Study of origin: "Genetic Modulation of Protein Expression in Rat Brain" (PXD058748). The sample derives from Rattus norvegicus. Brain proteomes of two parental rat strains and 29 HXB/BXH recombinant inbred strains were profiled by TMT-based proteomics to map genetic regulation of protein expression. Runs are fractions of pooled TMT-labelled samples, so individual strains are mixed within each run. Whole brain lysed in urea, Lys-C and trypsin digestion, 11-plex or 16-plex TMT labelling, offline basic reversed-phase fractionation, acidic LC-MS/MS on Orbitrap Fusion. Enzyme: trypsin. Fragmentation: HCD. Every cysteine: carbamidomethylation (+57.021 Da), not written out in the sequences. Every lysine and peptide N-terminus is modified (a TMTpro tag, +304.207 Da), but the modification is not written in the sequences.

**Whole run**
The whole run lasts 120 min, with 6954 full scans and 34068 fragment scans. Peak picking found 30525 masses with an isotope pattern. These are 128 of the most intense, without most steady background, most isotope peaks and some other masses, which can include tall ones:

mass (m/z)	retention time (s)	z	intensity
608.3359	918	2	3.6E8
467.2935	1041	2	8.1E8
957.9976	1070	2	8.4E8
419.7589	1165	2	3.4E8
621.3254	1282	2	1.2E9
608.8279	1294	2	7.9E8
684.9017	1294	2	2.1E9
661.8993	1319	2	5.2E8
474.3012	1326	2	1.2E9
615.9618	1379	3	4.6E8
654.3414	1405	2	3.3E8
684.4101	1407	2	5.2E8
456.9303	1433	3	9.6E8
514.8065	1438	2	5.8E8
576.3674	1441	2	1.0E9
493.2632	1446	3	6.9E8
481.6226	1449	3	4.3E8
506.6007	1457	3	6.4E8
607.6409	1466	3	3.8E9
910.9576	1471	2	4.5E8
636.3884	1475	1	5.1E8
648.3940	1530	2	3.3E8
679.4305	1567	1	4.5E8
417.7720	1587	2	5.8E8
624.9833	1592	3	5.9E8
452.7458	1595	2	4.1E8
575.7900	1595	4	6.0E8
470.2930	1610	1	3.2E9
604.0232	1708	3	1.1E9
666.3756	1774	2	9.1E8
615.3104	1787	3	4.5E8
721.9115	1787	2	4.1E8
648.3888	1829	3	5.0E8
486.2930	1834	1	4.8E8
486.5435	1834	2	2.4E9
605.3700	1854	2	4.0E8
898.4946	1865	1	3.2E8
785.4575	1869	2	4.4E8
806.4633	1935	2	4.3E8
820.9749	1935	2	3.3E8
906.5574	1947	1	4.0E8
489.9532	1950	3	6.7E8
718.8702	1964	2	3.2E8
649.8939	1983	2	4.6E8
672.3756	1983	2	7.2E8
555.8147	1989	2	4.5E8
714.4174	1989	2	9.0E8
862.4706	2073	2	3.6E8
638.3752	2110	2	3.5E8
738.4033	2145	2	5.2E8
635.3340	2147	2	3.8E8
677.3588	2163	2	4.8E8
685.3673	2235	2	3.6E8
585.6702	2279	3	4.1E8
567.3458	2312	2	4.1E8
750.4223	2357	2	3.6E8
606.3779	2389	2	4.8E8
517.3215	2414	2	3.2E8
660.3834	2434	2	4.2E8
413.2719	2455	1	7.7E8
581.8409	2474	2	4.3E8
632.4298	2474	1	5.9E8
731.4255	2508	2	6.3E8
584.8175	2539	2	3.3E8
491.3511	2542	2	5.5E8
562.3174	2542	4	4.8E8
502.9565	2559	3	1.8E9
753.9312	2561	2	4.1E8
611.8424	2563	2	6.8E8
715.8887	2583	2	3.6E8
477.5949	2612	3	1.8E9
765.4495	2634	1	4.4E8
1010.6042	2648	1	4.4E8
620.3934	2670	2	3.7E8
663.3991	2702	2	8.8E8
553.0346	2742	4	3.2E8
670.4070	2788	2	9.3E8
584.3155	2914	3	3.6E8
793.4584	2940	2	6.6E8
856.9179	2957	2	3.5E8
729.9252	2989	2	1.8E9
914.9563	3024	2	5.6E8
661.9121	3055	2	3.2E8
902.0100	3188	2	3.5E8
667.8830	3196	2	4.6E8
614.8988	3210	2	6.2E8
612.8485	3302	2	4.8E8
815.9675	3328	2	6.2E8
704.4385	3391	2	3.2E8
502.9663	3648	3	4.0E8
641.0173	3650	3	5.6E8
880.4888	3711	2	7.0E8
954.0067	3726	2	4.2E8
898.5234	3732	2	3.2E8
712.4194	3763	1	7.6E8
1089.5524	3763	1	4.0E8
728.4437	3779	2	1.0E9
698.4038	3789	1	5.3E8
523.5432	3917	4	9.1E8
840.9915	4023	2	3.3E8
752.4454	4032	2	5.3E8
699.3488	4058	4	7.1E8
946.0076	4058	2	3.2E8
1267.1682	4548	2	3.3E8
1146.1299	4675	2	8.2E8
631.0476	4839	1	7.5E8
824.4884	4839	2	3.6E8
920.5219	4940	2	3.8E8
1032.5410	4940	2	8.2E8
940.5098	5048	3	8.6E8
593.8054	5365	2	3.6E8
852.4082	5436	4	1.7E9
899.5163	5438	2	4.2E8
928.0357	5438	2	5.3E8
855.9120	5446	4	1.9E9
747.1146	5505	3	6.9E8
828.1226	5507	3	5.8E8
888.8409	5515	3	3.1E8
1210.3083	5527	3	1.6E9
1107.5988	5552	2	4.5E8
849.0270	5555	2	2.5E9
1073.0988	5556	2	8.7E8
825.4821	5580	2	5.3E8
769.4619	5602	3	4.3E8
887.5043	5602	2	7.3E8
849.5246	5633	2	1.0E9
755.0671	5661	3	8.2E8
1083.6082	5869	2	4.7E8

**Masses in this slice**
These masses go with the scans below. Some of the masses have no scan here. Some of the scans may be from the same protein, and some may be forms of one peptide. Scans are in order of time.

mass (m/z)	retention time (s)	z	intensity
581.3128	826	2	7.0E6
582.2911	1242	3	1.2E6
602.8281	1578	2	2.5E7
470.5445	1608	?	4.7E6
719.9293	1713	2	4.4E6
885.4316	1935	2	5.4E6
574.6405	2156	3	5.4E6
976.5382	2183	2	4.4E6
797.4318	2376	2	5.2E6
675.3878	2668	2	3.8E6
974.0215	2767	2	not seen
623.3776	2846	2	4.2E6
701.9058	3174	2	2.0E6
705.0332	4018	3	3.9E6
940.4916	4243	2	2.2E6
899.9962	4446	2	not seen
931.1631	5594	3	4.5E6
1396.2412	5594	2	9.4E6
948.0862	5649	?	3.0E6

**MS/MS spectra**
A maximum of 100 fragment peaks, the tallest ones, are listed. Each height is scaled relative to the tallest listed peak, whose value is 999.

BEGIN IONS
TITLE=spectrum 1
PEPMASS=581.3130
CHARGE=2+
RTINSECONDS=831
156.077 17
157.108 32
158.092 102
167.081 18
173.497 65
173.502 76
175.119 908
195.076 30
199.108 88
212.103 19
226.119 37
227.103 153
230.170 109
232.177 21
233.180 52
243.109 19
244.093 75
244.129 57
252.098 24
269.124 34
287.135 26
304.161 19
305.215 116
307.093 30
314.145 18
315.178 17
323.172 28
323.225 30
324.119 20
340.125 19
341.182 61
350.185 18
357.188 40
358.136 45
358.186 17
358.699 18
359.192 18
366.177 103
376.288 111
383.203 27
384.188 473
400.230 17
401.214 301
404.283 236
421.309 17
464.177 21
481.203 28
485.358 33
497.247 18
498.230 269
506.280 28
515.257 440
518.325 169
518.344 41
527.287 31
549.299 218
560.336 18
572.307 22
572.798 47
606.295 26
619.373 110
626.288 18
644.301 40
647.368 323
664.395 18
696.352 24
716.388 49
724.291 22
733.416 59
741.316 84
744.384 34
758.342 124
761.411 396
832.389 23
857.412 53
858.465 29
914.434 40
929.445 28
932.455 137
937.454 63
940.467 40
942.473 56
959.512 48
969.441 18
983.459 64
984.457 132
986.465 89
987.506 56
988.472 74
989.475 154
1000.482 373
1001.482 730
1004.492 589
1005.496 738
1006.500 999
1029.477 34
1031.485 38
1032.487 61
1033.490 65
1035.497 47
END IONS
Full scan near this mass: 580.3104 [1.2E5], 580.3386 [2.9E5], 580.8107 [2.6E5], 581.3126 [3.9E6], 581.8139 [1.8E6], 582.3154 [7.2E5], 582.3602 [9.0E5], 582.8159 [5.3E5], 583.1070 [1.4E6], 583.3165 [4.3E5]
Peak assignments: 175.119 -> y1, 304.161 -> y2, 401.214 -> y3, 515.257 -> y4, 644.301 -> y5, 758.342 -> y6, 404.283 -> b1, 518.325 -> b2, 647.368 -> b3, 761.411 -> b4, 858.465 -> b5, 987.506 -> b6, 157.108 -> y1-18, 158.092 -> y1-17, 287.135 -> y2-17, 383.203 -> y3-18, 384.188 -> y3-17, 497.247 -> y4-18, 498.230 -> y4-17, 626.288 -> y5-18, 741.316 -> y6-17, 744.384 -> b4-17, 376.288 -> a1, 619.373 -> a3, 733.416 -> a4, 959.512 -> a6, 572.307 -> parent-18^2+, 572.798 -> parent-17^2+, 340.125 -> NEN-18 internal, 358.136 -> NEN internal, 305.215 -> cleaved tag
Assignment: VNENPER
Certainty: very strong
From: Tyrosine-protein kinase Mer (Mertk, P57097)

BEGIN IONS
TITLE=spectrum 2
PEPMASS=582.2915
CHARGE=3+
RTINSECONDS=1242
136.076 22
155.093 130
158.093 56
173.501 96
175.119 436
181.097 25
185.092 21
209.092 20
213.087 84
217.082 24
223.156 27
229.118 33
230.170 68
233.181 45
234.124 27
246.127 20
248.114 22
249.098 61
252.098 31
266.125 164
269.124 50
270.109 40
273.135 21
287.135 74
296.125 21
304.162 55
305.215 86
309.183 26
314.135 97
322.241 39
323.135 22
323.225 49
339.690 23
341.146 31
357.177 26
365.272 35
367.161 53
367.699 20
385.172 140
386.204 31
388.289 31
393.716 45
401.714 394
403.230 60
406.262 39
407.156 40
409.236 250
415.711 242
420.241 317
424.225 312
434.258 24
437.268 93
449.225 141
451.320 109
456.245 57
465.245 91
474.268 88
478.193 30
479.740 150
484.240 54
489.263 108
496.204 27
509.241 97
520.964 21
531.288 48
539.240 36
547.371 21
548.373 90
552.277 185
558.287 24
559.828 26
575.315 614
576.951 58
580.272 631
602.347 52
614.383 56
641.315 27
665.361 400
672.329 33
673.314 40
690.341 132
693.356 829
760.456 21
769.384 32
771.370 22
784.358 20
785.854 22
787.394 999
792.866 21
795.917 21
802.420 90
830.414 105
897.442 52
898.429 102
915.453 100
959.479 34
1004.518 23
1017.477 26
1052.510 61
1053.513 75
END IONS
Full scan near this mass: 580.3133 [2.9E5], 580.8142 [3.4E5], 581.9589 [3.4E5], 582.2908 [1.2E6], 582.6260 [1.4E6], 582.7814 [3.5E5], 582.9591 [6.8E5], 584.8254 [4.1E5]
Peak assignments: 175.119 -> y1, 304.162 -> y2, 403.230 -> y3, 474.268 -> y4, 575.315 -> y5, 690.341 -> y6, 787.394 -> y7, 915.453 -> y8, 1052.510 -> y9, 420.241 -> b1, 580.272 -> b2, 693.356 -> b3, 830.414 -> b4, 415.711 -> b4^2+, 479.740 -> b5^2+, 158.093 -> y1-17, 287.135 -> y2-17, 386.204 -> y3-17, 558.287 -> y5-17, 672.329 -> y6-18, 673.314 -> y6-17, 769.384 -> y7-18, 897.442 -> y8-18, 898.429 -> y8-17, 449.225 -> y8-18^2+, 552.277 -> a2, 665.361 -> a3, 802.420 -> a4, 185.092 -> PD-28 internal, 213.087 -> PD internal, 217.082 -> DT internal, 229.118 -> VE internal, 266.125 -> HQ internal, 296.125 -> PDT-18 internal, 314.135 -> PDT internal, 341.146 -> QPD internal, 385.172 -> PDTA internal, 484.240 -> PDTAV internal, 539.240 -> CLHQ internal, 305.215 -> cleaved tag, 1053.513 -> y9 13C
Assignment: DCLHQPDTAVER
Certainty: very strong
From: Double C2-like domain-containing protein alpha (Doc2a, P70611)

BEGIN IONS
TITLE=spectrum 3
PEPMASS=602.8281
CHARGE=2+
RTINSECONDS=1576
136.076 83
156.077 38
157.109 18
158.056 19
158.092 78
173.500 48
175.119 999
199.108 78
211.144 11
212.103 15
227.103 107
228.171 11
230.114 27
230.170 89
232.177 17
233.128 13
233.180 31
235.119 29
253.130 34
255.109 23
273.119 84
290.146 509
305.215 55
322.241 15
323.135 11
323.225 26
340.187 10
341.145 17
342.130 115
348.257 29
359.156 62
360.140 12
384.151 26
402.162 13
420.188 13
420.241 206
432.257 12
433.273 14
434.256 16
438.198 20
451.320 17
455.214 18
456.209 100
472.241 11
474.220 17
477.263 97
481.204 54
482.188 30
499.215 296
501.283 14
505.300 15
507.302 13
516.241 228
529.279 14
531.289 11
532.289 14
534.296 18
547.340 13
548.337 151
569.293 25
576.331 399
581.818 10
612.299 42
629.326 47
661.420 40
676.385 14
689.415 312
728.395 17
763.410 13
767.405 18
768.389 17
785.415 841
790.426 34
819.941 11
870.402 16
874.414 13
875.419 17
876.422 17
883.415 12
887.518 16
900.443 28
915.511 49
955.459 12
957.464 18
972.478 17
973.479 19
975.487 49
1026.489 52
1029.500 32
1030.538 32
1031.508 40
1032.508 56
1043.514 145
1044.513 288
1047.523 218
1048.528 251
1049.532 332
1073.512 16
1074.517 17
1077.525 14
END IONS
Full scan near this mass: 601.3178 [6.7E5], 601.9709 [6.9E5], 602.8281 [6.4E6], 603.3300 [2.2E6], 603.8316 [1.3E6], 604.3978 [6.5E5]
Peak assignments: 175.119 -> y1, 290.146 -> y2, 516.241 -> y4, 629.326 -> y5, 728.395 -> y6, 785.415 -> y7, 420.241 -> b1, 477.263 -> b2, 576.331 -> b3, 689.415 -> b4, 915.511 -> b6, 1030.538 -> b7, 157.109 -> y1-18, 158.092 -> y1-17, 273.119 -> y2-17, 402.162 -> y3-17, 499.215 -> y4-17, 612.299 -> y5-17, 767.405 -> y7-18, 768.389 -> y7-17, 548.337 -> a3, 661.420 -> a4, 887.518 -> a6, 199.108 -> PE-28 internal, 211.144 -> LP internal, 227.103 -> PE internal, 340.187 -> LPE internal, 342.130 -> PED internal, 455.214 -> LPED internal, 305.215 -> cleaved tag
Assignment: DGVLPEDR
Certainty: very strong
From: Tyrosine-protein kinase Mer (Mertk, P57097)

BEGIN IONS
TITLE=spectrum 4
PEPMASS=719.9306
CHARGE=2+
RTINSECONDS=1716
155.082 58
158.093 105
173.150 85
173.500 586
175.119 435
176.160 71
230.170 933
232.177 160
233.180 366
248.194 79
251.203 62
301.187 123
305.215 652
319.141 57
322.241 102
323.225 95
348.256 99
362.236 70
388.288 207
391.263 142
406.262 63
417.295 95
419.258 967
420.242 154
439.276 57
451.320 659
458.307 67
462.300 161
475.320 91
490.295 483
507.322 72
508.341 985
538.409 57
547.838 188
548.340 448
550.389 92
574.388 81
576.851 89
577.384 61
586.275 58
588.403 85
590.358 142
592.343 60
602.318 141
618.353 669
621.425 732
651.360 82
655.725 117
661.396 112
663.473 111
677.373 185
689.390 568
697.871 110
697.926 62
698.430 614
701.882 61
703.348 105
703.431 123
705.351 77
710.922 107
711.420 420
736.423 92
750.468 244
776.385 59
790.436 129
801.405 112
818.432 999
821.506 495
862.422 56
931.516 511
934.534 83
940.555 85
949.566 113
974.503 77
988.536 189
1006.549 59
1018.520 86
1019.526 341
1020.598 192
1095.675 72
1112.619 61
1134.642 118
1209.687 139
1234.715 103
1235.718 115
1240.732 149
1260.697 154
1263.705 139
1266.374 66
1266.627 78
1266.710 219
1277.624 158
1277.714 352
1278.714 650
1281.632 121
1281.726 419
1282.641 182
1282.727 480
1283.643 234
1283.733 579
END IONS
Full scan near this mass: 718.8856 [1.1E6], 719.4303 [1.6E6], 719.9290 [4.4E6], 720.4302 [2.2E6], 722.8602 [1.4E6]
Peak assignments: 451.320 -> y1, 508.341 -> y2, 621.425 -> y3, 750.468 -> y4, 821.506 -> y5, 949.566 -> y6, 1020.598 -> y7, 419.258 -> b1, 490.295 -> b2, 618.353 -> b3, 689.390 -> b4, 818.432 -> b5, 931.516 -> b6, 988.536 -> b7, 801.405 -> b5-17, 391.263 -> a1, 462.300 -> a2, 590.358 -> a3, 661.396 -> a4, 790.436 -> a5, 710.922 -> parent-18^2+, 711.420 -> parent-17^2+, 305.215 -> cleaved tag
Assignment: NAQAELGK
Certainty: very strong
From: SH3 and PX domains 2A (Sh3pxd2a, A0ABK0LP68)

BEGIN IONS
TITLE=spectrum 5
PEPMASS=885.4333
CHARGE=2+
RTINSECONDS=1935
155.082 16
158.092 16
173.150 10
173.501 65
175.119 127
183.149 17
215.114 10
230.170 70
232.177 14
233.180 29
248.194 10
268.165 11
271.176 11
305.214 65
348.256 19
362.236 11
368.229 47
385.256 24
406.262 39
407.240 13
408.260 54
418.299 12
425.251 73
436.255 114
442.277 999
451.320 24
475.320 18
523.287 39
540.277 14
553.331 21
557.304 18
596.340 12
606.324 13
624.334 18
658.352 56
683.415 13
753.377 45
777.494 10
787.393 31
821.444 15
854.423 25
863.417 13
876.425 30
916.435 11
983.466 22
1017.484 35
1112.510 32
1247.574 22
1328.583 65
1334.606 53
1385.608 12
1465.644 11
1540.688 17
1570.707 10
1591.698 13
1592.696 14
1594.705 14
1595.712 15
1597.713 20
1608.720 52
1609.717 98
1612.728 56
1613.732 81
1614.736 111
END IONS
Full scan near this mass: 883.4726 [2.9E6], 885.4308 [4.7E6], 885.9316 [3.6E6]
Peak assignments: 175.119 -> y1, 385.256 -> y3, 442.277 -> y4, 557.304 -> y5, 658.352 -> y6, 787.393 -> y7, 916.435 -> y8, 1017.484 -> y9, 1247.574 -> y11, 1334.606 -> y12, 436.255 -> b1, 523.287 -> b2, 624.334 -> b3, 753.377 -> b4, 854.423 -> b5, 983.466 -> b6, 1112.510 -> b7, 1328.583 -> b9, 1385.608 -> b10, 158.092 -> y1-17, 271.176 -> y2-17, 368.229 -> y3-17, 425.251 -> y4-17, 540.277 -> y5-17, 606.324 -> b3-18, 408.260 -> a1, 596.340 -> a3, 876.425 -> parent-18^2+, 155.082 -> GP internal, 268.165 -> GPL internal, 305.214 -> cleaved tag
Assignment: MSTETEETDGPLR
Certainty: very strong
From: Ubiquitin carboxyl-terminal hydrolase 15 (Usp15, Q9R085)

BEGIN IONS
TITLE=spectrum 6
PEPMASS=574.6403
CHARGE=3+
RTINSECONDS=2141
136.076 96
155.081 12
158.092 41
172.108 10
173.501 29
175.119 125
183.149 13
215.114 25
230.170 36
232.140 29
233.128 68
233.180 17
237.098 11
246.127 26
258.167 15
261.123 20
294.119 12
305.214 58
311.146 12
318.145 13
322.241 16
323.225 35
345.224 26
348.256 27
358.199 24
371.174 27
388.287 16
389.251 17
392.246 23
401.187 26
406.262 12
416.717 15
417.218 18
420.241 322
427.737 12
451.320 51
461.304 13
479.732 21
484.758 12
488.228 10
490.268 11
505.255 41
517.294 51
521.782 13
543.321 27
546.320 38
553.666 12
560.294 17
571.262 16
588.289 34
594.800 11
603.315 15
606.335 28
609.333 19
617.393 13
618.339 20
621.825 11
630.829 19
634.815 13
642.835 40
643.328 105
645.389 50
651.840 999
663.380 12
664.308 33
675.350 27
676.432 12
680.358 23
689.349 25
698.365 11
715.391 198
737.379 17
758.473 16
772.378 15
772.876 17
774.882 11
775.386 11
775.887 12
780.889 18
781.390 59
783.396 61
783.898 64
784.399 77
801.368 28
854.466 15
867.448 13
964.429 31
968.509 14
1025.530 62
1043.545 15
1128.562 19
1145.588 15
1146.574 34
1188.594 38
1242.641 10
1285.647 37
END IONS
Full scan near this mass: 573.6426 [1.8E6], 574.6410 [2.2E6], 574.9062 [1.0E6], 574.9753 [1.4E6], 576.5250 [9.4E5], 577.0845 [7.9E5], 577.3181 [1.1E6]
Peak assignments: 175.119 -> y1, 232.140 -> y2, 345.224 -> y3, 505.255 -> y4, 618.339 -> y5, 715.391 -> y6, 358.199 -> y6^2+, 521.782 -> y9^2+, 603.315 -> y10^2+, 651.840 -> y11^2+, 420.241 -> b1, 517.294 -> b2, 680.358 -> b3, 737.379 -> b4, 609.333 -> b8^2+, 689.349 -> b9^2+, 158.092 -> y1-17, 215.114 -> y2-17, 488.228 -> y4-17, 698.365 -> y6-17, 854.466 -> y7-17, 427.737 -> y7-17^2+, 968.509 -> y8-17, 484.758 -> y8-17^2+, 1025.530 -> y9-17, 1188.594 -> y10-17, 594.800 -> y10-17^2+, 1285.647 -> y11-17, 643.328 -> y11-17^2+, 392.246 -> a1, 233.128 -> PY-28 internal, 261.123 -> PY internal, 318.145 -> PYG internal, 371.174 -> PLC internal, 588.289 -> PYGNR internal, 136.076 -> imm. Y, 305.214 -> cleaved tag
Assignment: DPYGNRPLCIGR
Certainty: very strong
From: Amidophosphoribosyltransferase (Ppat, P35433)

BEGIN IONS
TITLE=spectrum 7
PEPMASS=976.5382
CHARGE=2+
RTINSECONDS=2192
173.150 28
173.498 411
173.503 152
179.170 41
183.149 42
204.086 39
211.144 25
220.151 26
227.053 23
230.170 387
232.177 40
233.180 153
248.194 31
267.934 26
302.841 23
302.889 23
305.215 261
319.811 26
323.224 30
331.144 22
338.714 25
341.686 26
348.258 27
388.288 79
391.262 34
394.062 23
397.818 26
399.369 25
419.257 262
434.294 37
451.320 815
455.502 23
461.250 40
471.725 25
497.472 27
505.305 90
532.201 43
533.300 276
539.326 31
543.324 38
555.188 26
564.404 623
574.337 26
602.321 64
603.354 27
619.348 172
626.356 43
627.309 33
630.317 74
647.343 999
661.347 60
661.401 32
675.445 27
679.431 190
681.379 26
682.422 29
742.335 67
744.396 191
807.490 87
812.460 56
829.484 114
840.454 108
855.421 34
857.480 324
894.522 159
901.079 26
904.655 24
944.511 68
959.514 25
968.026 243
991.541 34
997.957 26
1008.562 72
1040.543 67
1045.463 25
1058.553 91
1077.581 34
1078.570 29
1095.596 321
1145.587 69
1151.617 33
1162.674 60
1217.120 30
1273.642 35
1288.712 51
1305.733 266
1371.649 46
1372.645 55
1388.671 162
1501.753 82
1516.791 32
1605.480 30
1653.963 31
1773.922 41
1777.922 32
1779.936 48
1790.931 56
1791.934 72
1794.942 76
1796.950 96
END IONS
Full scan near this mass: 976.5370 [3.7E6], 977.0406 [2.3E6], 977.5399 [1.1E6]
Peak assignments: 451.320 -> y1, 564.404 -> y2, 679.431 -> y3, 807.490 -> y4, 894.522 -> y5, 1008.562 -> y6, 1095.596 -> y7, 1305.733 -> y9, 419.257 -> b1, 533.300 -> b2, 647.343 -> b3, 744.396 -> b4, 857.480 -> b5, 944.511 -> b6, 1058.553 -> b7, 1145.587 -> b8, 1273.642 -> b9, 1388.671 -> b10, 1501.753 -> b11, 434.294 -> y1-17, 991.541 -> y6-17, 1077.581 -> y7-18, 1078.570 -> y7-17, 1288.712 -> y9-17, 1516.791 -> y11-17, 630.317 -> b3-17, 840.454 -> b5-17, 1040.543 -> b7-18, 1371.649 -> b10-17, 391.262 -> a1, 505.305 -> a2, 619.348 -> a3, 829.484 -> a5, 968.026 -> parent-17^2+, 183.149 -> PI-28 internal, 211.144 -> PI internal, 627.309 -> PISNSQ internal, 305.215 -> cleaved tag, 1372.645 -> b10-17 13C
Assignment: NNNPISNSQDIK
Certainty: very strong
From: Teneurin transmembrane protein 4 (Tenm4, A0ABK0LJN5)

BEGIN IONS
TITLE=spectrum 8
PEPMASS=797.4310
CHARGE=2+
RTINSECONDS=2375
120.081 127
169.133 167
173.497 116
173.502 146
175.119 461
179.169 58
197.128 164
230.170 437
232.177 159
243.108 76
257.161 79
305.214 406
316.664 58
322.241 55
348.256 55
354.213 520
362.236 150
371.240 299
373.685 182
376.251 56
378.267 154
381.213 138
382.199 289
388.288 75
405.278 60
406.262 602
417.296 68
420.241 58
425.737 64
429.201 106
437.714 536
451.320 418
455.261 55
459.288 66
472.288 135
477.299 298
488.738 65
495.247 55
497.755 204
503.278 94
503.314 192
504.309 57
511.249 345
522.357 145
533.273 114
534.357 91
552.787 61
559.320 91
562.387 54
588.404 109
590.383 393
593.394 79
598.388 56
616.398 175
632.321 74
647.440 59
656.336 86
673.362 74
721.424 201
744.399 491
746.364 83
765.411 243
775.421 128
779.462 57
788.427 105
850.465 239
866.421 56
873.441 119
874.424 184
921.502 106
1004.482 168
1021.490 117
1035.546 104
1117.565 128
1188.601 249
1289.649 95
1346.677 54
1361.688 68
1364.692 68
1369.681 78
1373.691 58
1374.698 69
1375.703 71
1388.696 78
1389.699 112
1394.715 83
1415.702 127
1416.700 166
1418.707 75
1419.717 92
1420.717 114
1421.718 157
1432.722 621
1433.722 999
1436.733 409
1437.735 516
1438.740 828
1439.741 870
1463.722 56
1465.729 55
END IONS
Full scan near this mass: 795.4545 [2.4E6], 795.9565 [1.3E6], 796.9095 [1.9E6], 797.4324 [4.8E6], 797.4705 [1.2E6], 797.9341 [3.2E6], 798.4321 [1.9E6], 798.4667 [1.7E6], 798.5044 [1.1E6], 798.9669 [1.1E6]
Peak assignments: 175.119 -> y1, 371.240 -> y3, 472.288 -> y4, 559.320 -> y5, 673.362 -> y6, 744.399 -> y7, 873.441 -> y8, 1004.482 -> y9, 1117.565 -> y10, 1188.601 -> y11, 406.262 -> b1, 477.299 -> b2, 590.383 -> b3, 721.424 -> b4, 850.465 -> b5, 921.502 -> b6, 1035.546 -> b7, 257.161 -> y2-17, 354.213 -> y3-17, 455.261 -> y4-17, 656.336 -> y6-17, 459.288 -> b2-18, 378.267 -> a1, 562.387 -> a3, 788.427 -> parent-18^2+, 305.214 -> cleaved tag
Assignment: TALMEANSTPVR
Certainty: very strong
From: Pleckstrin homology domain containing, family B (Evectins) member 1, isoform CRA_e (Plekhb1, A6I6Q9)

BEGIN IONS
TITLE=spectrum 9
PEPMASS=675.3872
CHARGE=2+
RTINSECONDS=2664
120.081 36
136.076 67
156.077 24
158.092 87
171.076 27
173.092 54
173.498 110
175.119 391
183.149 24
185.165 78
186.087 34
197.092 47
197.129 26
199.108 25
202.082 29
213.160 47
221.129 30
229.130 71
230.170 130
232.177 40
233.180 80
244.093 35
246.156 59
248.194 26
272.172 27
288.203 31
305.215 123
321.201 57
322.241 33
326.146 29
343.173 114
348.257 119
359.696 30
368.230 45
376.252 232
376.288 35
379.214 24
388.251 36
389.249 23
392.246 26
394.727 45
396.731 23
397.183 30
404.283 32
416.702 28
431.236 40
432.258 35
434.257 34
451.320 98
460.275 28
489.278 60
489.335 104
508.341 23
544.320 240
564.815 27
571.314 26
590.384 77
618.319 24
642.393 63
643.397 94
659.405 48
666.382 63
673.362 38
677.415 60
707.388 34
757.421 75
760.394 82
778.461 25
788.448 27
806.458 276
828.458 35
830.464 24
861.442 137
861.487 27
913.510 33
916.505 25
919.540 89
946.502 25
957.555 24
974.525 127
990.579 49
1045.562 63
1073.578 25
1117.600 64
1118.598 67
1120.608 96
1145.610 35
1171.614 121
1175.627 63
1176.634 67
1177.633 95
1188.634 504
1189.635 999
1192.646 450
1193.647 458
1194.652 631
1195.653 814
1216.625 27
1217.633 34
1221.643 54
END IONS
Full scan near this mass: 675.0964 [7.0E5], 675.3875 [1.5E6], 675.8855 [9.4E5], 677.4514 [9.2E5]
Peak assignments: 175.119 -> y1, 246.156 -> y2, 431.236 -> y4, 544.320 -> y5, 673.362 -> y6, 760.394 -> y7, 861.442 -> y8, 974.525 -> y9, 376.252 -> b1, 489.335 -> b2, 590.384 -> b3, 677.415 -> b4, 806.458 -> b5, 919.540 -> b6, 990.579 -> b7, 158.092 -> y1-17, 229.130 -> y2-17, 343.173 -> y3-17, 659.405 -> b4-18, 788.448 -> b5-18, 348.257 -> a1, 778.461 -> a5, 666.382 -> parent-18^2+, 305.215 -> cleaved tag
Assignment: ALTSELANAR
Certainty: very strong
From: Moesin (Msn, O35763)

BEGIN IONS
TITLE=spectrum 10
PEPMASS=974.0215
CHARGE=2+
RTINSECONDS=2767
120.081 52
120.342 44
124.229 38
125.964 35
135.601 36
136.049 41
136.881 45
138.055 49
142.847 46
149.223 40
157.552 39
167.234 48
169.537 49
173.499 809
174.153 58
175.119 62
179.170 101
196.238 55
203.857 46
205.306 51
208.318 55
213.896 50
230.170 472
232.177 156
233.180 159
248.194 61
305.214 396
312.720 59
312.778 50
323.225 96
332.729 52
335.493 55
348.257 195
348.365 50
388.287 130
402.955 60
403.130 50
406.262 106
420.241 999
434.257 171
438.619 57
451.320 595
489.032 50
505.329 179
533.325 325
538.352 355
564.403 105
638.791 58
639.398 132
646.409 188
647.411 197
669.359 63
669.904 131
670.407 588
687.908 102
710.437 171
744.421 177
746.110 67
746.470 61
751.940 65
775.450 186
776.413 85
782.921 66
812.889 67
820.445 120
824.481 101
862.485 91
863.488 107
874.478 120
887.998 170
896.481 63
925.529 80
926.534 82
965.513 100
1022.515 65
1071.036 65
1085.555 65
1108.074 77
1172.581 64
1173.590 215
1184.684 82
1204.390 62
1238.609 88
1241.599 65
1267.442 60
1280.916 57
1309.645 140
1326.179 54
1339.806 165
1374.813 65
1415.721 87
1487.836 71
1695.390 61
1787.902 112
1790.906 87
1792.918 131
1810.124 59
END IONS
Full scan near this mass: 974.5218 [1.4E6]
Peak assignments: 451.320 -> y1, 538.352 -> y2, 639.398 -> y3, 710.437 -> y4, 824.481 -> y5, 925.529 -> y6, 1085.555 -> y7, 1172.581 -> y8, 420.241 -> b1, 533.325 -> b2, 646.409 -> b3, 775.450 -> b4, 862.485 -> b5, 1022.515 -> b6, 505.329 -> a2, 965.513 -> parent-17^2+, 305.214 -> cleaved tag, 926.534 -> y6 13C
Assignment: DILESCTNATSK
Certainty: very strong
From: Cationic amino acid transporter 2 (Slc7a2, B5D5N9)

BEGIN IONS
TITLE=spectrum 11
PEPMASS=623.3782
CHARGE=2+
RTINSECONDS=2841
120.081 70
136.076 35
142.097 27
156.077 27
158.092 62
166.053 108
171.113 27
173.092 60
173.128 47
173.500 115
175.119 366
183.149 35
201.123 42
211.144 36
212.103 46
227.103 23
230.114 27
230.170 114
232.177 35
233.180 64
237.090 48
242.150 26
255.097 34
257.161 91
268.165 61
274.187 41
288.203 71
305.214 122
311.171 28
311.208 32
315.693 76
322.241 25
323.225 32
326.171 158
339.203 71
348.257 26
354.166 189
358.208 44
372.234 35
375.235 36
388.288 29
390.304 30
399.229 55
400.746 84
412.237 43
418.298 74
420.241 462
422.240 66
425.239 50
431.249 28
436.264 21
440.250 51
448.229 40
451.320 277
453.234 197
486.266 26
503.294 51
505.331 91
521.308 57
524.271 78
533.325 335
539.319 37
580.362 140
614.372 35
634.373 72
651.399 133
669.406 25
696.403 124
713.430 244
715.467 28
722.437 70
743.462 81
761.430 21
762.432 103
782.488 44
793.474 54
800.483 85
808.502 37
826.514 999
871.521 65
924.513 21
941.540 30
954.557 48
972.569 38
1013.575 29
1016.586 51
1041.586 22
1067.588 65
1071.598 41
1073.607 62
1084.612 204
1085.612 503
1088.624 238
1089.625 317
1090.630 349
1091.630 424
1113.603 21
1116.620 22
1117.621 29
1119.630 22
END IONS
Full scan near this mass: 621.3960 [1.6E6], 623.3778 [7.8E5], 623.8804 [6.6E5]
Peak assignments: 175.119 -> y1, 274.187 -> y2, 375.235 -> y3, 503.294 -> y5, 713.430 -> y7, 826.514 -> y8, 420.241 -> b1, 533.325 -> b2, 743.462 -> b4, 800.483 -> b5, 871.521 -> b6, 972.569 -> b7, 158.092 -> y1-17, 257.161 -> y2-17, 358.208 -> y3-17, 486.266 -> y5-17, 696.403 -> y7-17, 808.502 -> y8-18, 954.557 -> b7-18, 505.331 -> a2, 715.467 -> a4, 614.372 -> parent-18^2+, 212.103 -> GAT-18 internal, 230.114 -> GAT internal, 242.150 -> LGA internal, 268.165 -> PLG internal, 339.203 -> PLGA internal, 440.250 -> PLGAT internal, 539.319 -> PLGATV internal, 305.214 -> cleaved tag
Assignment: DIPLGATVR
Certainty: very strong
From: Protein PALS1 (Pals1, B4F7E7)

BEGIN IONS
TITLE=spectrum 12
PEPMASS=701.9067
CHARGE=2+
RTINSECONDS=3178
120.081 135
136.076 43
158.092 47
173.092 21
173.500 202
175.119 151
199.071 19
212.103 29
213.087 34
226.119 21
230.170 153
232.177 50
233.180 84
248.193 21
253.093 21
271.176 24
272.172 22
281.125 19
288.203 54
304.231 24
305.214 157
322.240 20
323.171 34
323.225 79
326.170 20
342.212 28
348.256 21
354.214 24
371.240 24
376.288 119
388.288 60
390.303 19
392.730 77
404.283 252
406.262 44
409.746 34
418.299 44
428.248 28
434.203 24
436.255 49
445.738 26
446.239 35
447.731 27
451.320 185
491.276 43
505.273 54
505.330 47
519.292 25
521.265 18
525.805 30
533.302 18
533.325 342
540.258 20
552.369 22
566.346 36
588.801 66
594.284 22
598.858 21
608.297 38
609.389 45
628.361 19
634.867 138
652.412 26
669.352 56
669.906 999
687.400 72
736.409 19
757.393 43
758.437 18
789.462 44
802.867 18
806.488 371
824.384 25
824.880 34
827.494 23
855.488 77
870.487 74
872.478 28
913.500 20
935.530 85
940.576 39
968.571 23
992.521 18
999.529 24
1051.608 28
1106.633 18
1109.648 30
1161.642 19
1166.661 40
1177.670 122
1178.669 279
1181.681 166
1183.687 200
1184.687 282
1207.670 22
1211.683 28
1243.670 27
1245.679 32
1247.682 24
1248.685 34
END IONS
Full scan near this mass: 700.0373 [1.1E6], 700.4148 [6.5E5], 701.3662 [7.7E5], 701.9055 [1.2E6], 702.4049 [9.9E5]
Peak assignments: 175.119 -> y1, 288.203 -> y2, 870.487 -> y8, 999.529 -> y9, 404.283 -> b1, 533.325 -> b2, 687.400 -> b4, 855.488 -> b6, 968.571 -> b7, 158.092 -> y1-17, 271.176 -> y2-17, 371.240 -> y3-64, 652.412 -> y6-64, 806.488 -> y8-64, 935.530 -> y9-64, 1051.608 -> b8-64, 376.288 -> a1, 505.330 -> a2, 827.494 -> a6, 940.576 -> a7, 669.906 -> parent-64^2+, 305.214 -> cleaved tag
Assignment: VEPGPALM(+15.99)LR
Certainty: very strong
From: Phosphoribosylformylglycinamidine synthase (Pfas, D4AB17)

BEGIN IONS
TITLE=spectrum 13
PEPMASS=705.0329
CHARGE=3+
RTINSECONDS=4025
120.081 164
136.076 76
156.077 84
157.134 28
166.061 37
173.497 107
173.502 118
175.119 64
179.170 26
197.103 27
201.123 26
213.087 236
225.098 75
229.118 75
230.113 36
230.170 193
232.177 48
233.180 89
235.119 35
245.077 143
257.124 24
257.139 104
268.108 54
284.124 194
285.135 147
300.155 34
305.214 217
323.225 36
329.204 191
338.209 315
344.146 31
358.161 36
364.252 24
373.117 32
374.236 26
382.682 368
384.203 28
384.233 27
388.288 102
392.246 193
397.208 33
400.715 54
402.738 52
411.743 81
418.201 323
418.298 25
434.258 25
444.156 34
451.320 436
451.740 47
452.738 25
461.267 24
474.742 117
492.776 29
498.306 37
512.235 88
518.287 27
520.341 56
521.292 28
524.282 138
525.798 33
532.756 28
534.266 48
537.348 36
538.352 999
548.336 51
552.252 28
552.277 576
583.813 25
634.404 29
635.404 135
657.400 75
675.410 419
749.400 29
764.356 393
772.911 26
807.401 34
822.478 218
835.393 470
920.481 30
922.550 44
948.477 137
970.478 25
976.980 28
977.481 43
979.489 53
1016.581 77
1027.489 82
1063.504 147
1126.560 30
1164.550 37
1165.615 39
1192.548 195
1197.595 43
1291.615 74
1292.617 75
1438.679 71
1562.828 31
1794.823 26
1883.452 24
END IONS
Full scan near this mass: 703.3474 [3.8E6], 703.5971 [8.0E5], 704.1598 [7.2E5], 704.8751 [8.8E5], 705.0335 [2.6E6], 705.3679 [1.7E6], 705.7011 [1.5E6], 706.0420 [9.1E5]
Peak assignments: 451.320 -> y1, 538.352 -> y2, 675.410 -> y3, 338.209 -> y3^2+, 822.478 -> y4, 411.743 -> y4^2+, 525.798 -> y6^2+, 1165.615 -> y7, 392.246 -> b1, 552.277 -> b2, 764.356 -> b4, 835.393 -> b5, 948.477 -> b6, 1063.504 -> b7, 1192.548 -> b8, 1291.615 -> b9, 1438.679 -> b10, 520.341 -> y2-18, 657.400 -> y3-18, 329.204 -> y3-18^2+, 402.738 -> y4-18^2+, 534.266 -> b2-18, 364.252 -> a1, 524.282 -> a2, 807.401 -> a5, 920.481 -> a6, 1164.550 -> a8, 197.103 -> HS-28 internal, 201.123 -> ID-28 internal, 213.087 -> PD internal, 225.098 -> HS internal, 229.118 -> ID internal, 245.077 -> DE internal, 257.139 -> FH-28 internal, 284.124 -> PDA internal, 285.135 -> FH internal, 300.155 -> DAI internal, 344.146 -> DEV internal, 358.161 -> IDE internal, 373.117 -> CPD internal, 384.203 -> VFH internal, 397.208 -> PDAI internal, 444.156 -> CPDA internal, 512.235 -> PDAID internal, 120.081 -> imm. F, 305.214 -> cleaved tag, 1292.617 -> b9 13C
Assignment: SCPDAIDEVFHSK
Certainty: very strong
From: CD9 antigen (Cd9, P40241)

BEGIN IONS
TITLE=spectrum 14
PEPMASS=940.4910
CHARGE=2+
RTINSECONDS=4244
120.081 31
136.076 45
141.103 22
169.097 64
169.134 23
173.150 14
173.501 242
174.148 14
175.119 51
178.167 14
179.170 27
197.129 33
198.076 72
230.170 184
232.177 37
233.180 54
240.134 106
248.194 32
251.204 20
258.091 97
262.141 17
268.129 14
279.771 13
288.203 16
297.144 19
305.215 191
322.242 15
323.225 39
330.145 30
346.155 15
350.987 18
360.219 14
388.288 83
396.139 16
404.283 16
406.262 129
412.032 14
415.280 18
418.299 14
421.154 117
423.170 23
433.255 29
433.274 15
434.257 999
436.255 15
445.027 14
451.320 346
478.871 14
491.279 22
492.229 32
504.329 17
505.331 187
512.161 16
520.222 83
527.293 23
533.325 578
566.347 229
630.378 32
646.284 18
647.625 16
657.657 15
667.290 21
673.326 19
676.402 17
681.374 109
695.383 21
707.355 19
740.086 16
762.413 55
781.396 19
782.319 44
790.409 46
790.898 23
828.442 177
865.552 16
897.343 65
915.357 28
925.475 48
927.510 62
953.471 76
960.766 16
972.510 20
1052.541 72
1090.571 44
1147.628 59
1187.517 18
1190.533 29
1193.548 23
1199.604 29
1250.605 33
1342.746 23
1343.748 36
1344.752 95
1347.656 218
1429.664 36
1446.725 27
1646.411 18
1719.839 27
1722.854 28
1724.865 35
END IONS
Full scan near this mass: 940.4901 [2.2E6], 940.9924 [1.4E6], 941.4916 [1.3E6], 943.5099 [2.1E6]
Peak assignments: 451.320 -> y1, 566.347 -> y2, 681.374 -> y3, 828.442 -> y4, 927.510 -> y5, 1090.571 -> y6, 1250.605 -> y7, 1347.656 -> y8, 1446.725 -> y9, 434.257 -> b1, 533.325 -> b2, 630.378 -> b3, 790.409 -> b4, 953.471 -> b5, 1052.541 -> b6, 1199.604 -> b7, 1429.664 -> b9, 406.262 -> a1, 505.331 -> a2, 762.413 -> a4, 925.475 -> a5, 169.134 -> VP-28 internal, 197.129 -> VP internal, 258.091 -> PC internal, 421.154 -> PCY internal, 423.170 -> CYV internal, 520.222 -> VPCY internal, 667.290 -> PCYVF internal, 782.319 -> PCYVFD internal, 120.081 -> imm. F, 136.076 -> imm. Y, 305.215 -> cleaved tag
Assignment: EVPCYVFDDK
Certainty: very strong
From: Cation-independent mannose-6-phosphate receptor (Igf2r, G3V824)

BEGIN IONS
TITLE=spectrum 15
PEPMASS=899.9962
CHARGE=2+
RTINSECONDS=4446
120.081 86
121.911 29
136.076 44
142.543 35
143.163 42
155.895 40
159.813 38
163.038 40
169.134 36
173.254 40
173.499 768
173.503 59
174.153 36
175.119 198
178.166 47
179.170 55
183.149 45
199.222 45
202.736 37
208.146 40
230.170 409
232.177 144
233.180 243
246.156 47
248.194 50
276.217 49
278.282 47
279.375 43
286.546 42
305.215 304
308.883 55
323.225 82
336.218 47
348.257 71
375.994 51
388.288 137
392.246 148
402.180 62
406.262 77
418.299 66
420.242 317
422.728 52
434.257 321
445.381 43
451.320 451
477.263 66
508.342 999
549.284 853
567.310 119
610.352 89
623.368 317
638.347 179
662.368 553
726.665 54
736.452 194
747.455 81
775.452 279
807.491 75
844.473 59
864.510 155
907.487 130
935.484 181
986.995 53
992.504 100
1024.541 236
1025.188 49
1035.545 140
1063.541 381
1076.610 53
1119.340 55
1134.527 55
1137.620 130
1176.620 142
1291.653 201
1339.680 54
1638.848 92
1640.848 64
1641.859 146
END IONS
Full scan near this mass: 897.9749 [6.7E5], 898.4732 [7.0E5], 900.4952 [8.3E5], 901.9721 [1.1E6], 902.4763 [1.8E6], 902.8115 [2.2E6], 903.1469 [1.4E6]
Peak assignments: 451.320 -> y1, 508.342 -> y2, 623.368 -> y3, 736.452 -> y4, 807.491 -> y5, 864.510 -> y6, 1024.541 -> y7, 1137.620 -> y8, 434.257 -> b1, 549.284 -> b2, 662.368 -> b3, 775.452 -> b4, 935.484 -> b5, 992.504 -> b6, 1063.541 -> b7, 1176.620 -> b8, 1291.653 -> b9, 406.262 -> a1, 747.455 -> a4, 907.487 -> a5, 1035.545 -> a7, 402.180 -> LCGA internal, 305.215 -> cleaved tag
Assignment: EDLLCGAIDGK
Certainty: very strong
From: Cation-independent mannose-6-phosphate receptor (Igf2r, G3V824)

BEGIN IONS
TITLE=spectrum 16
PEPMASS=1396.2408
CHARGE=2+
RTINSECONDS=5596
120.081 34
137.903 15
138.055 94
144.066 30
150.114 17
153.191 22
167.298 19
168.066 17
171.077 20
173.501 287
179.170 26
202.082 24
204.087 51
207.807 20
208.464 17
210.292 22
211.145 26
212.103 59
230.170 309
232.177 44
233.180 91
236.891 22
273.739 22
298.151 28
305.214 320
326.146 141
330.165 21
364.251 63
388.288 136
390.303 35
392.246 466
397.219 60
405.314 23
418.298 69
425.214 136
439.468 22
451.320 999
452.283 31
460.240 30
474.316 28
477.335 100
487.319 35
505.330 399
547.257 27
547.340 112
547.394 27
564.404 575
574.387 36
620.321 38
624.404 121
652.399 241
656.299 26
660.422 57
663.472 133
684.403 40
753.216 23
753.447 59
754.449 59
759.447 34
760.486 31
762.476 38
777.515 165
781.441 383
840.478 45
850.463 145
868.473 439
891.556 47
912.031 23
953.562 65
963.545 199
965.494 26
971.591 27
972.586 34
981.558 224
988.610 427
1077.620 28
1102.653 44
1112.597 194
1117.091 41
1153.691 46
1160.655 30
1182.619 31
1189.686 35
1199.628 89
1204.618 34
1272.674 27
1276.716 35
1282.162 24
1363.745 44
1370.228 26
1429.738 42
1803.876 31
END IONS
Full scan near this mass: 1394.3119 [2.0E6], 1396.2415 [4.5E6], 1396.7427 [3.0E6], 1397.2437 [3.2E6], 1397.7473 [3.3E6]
Peak assignments: 451.320 -> y1, 564.404 -> y2, 663.472 -> y3, 777.515 -> y4, 891.556 -> y5, 988.610 -> y6, 1102.653 -> y7, 1189.686 -> y8, 1276.716 -> y9, 1363.745 -> y10, 392.246 -> b1, 505.330 -> b2, 652.399 -> b3, 781.441 -> b4, 868.473 -> b5, 981.558 -> b6, 1112.597 -> b7, 1199.628 -> b8, 1803.876 -> b14, 760.486 -> y4-17, 971.591 -> y6-17, 487.319 -> b2-18, 850.463 -> b5-18, 963.545 -> b6-18, 364.251 -> a1, 477.335 -> a2, 624.404 -> a3, 753.447 -> a4, 840.478 -> a5, 953.562 -> a6, 202.082 -> SN internal, 212.103 -> NP internal, 326.146 -> NPN internal, 330.165 -> ESI internal, 425.214 -> PNNV internal, 120.081 -> imm. F, 305.214 -> cleaved tag, 972.586 -> y6-17 13C
Assignment: SLFESIMSTQSSSNPNNVLK
Certainty: very strong
From: Phosphoribosylformylglycinamidine synthase (Pfas, D4AB17)

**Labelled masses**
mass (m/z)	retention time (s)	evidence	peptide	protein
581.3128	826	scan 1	VNENPER	Mertk
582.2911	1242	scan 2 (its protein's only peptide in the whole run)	DCLHQPDTAVER	Doc2a (rests on one peptide)
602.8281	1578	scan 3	DGVLPEDR	Mertk
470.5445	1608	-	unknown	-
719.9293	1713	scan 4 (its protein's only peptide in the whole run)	NAQAELGK	Sh3pxd2a (rests on one peptide)
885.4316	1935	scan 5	MSTETEETDGPLR	Usp15
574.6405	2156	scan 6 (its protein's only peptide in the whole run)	DPYGNRPLCIGR	Ppat (rests on one peptide)
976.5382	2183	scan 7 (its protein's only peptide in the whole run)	NNNPISNSQDIK	Tenm4 (rests on one peptide)
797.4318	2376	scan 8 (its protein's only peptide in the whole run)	TALMEANSTPVR	Plekhb1 (rests on one peptide)
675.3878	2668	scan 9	ALTSELANAR	Msn
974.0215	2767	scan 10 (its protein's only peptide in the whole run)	DILESCTNATSK	Slc7a2 (rests on one peptide)
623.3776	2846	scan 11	DIPLGATVR	Pals1
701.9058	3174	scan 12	VEPGPALM(+15.99)LR	Pfas
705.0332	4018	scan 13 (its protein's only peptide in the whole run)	SCPDAIDEVFHSK	Cd9 (rests on one peptide)
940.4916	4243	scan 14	EVPCYVFDDK	Igf2r
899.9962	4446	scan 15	EDLLCGAIDGK	Igf2r
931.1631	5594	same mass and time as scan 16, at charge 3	SLFESIMSTQSSSNPNNVLK	Pfas
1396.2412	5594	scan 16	SLFESIMSTQSSSNPNNVLK	Pfas
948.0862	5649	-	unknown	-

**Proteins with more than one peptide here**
- Scans 1 and 3: 2 peptides of Tyrosine-protein kinase Mer (Mertk, P57097). These scans cover residues 233-239 and 949-956 of its 994 residues.
- Scans 12 and 16: 2 peptides of Phosphoribosylformylglycinamidine synthase (Pfas, D4AB17). These scans cover residues 249-268 and 1210-1219 of its 1337 residues.
- Scans 14 and 15: 2 peptides of Cation-independent mannose-6-phosphate receptor (Igf2r, G3V824). These scans cover residues 164-173 and 464-474 of its 2481 residues.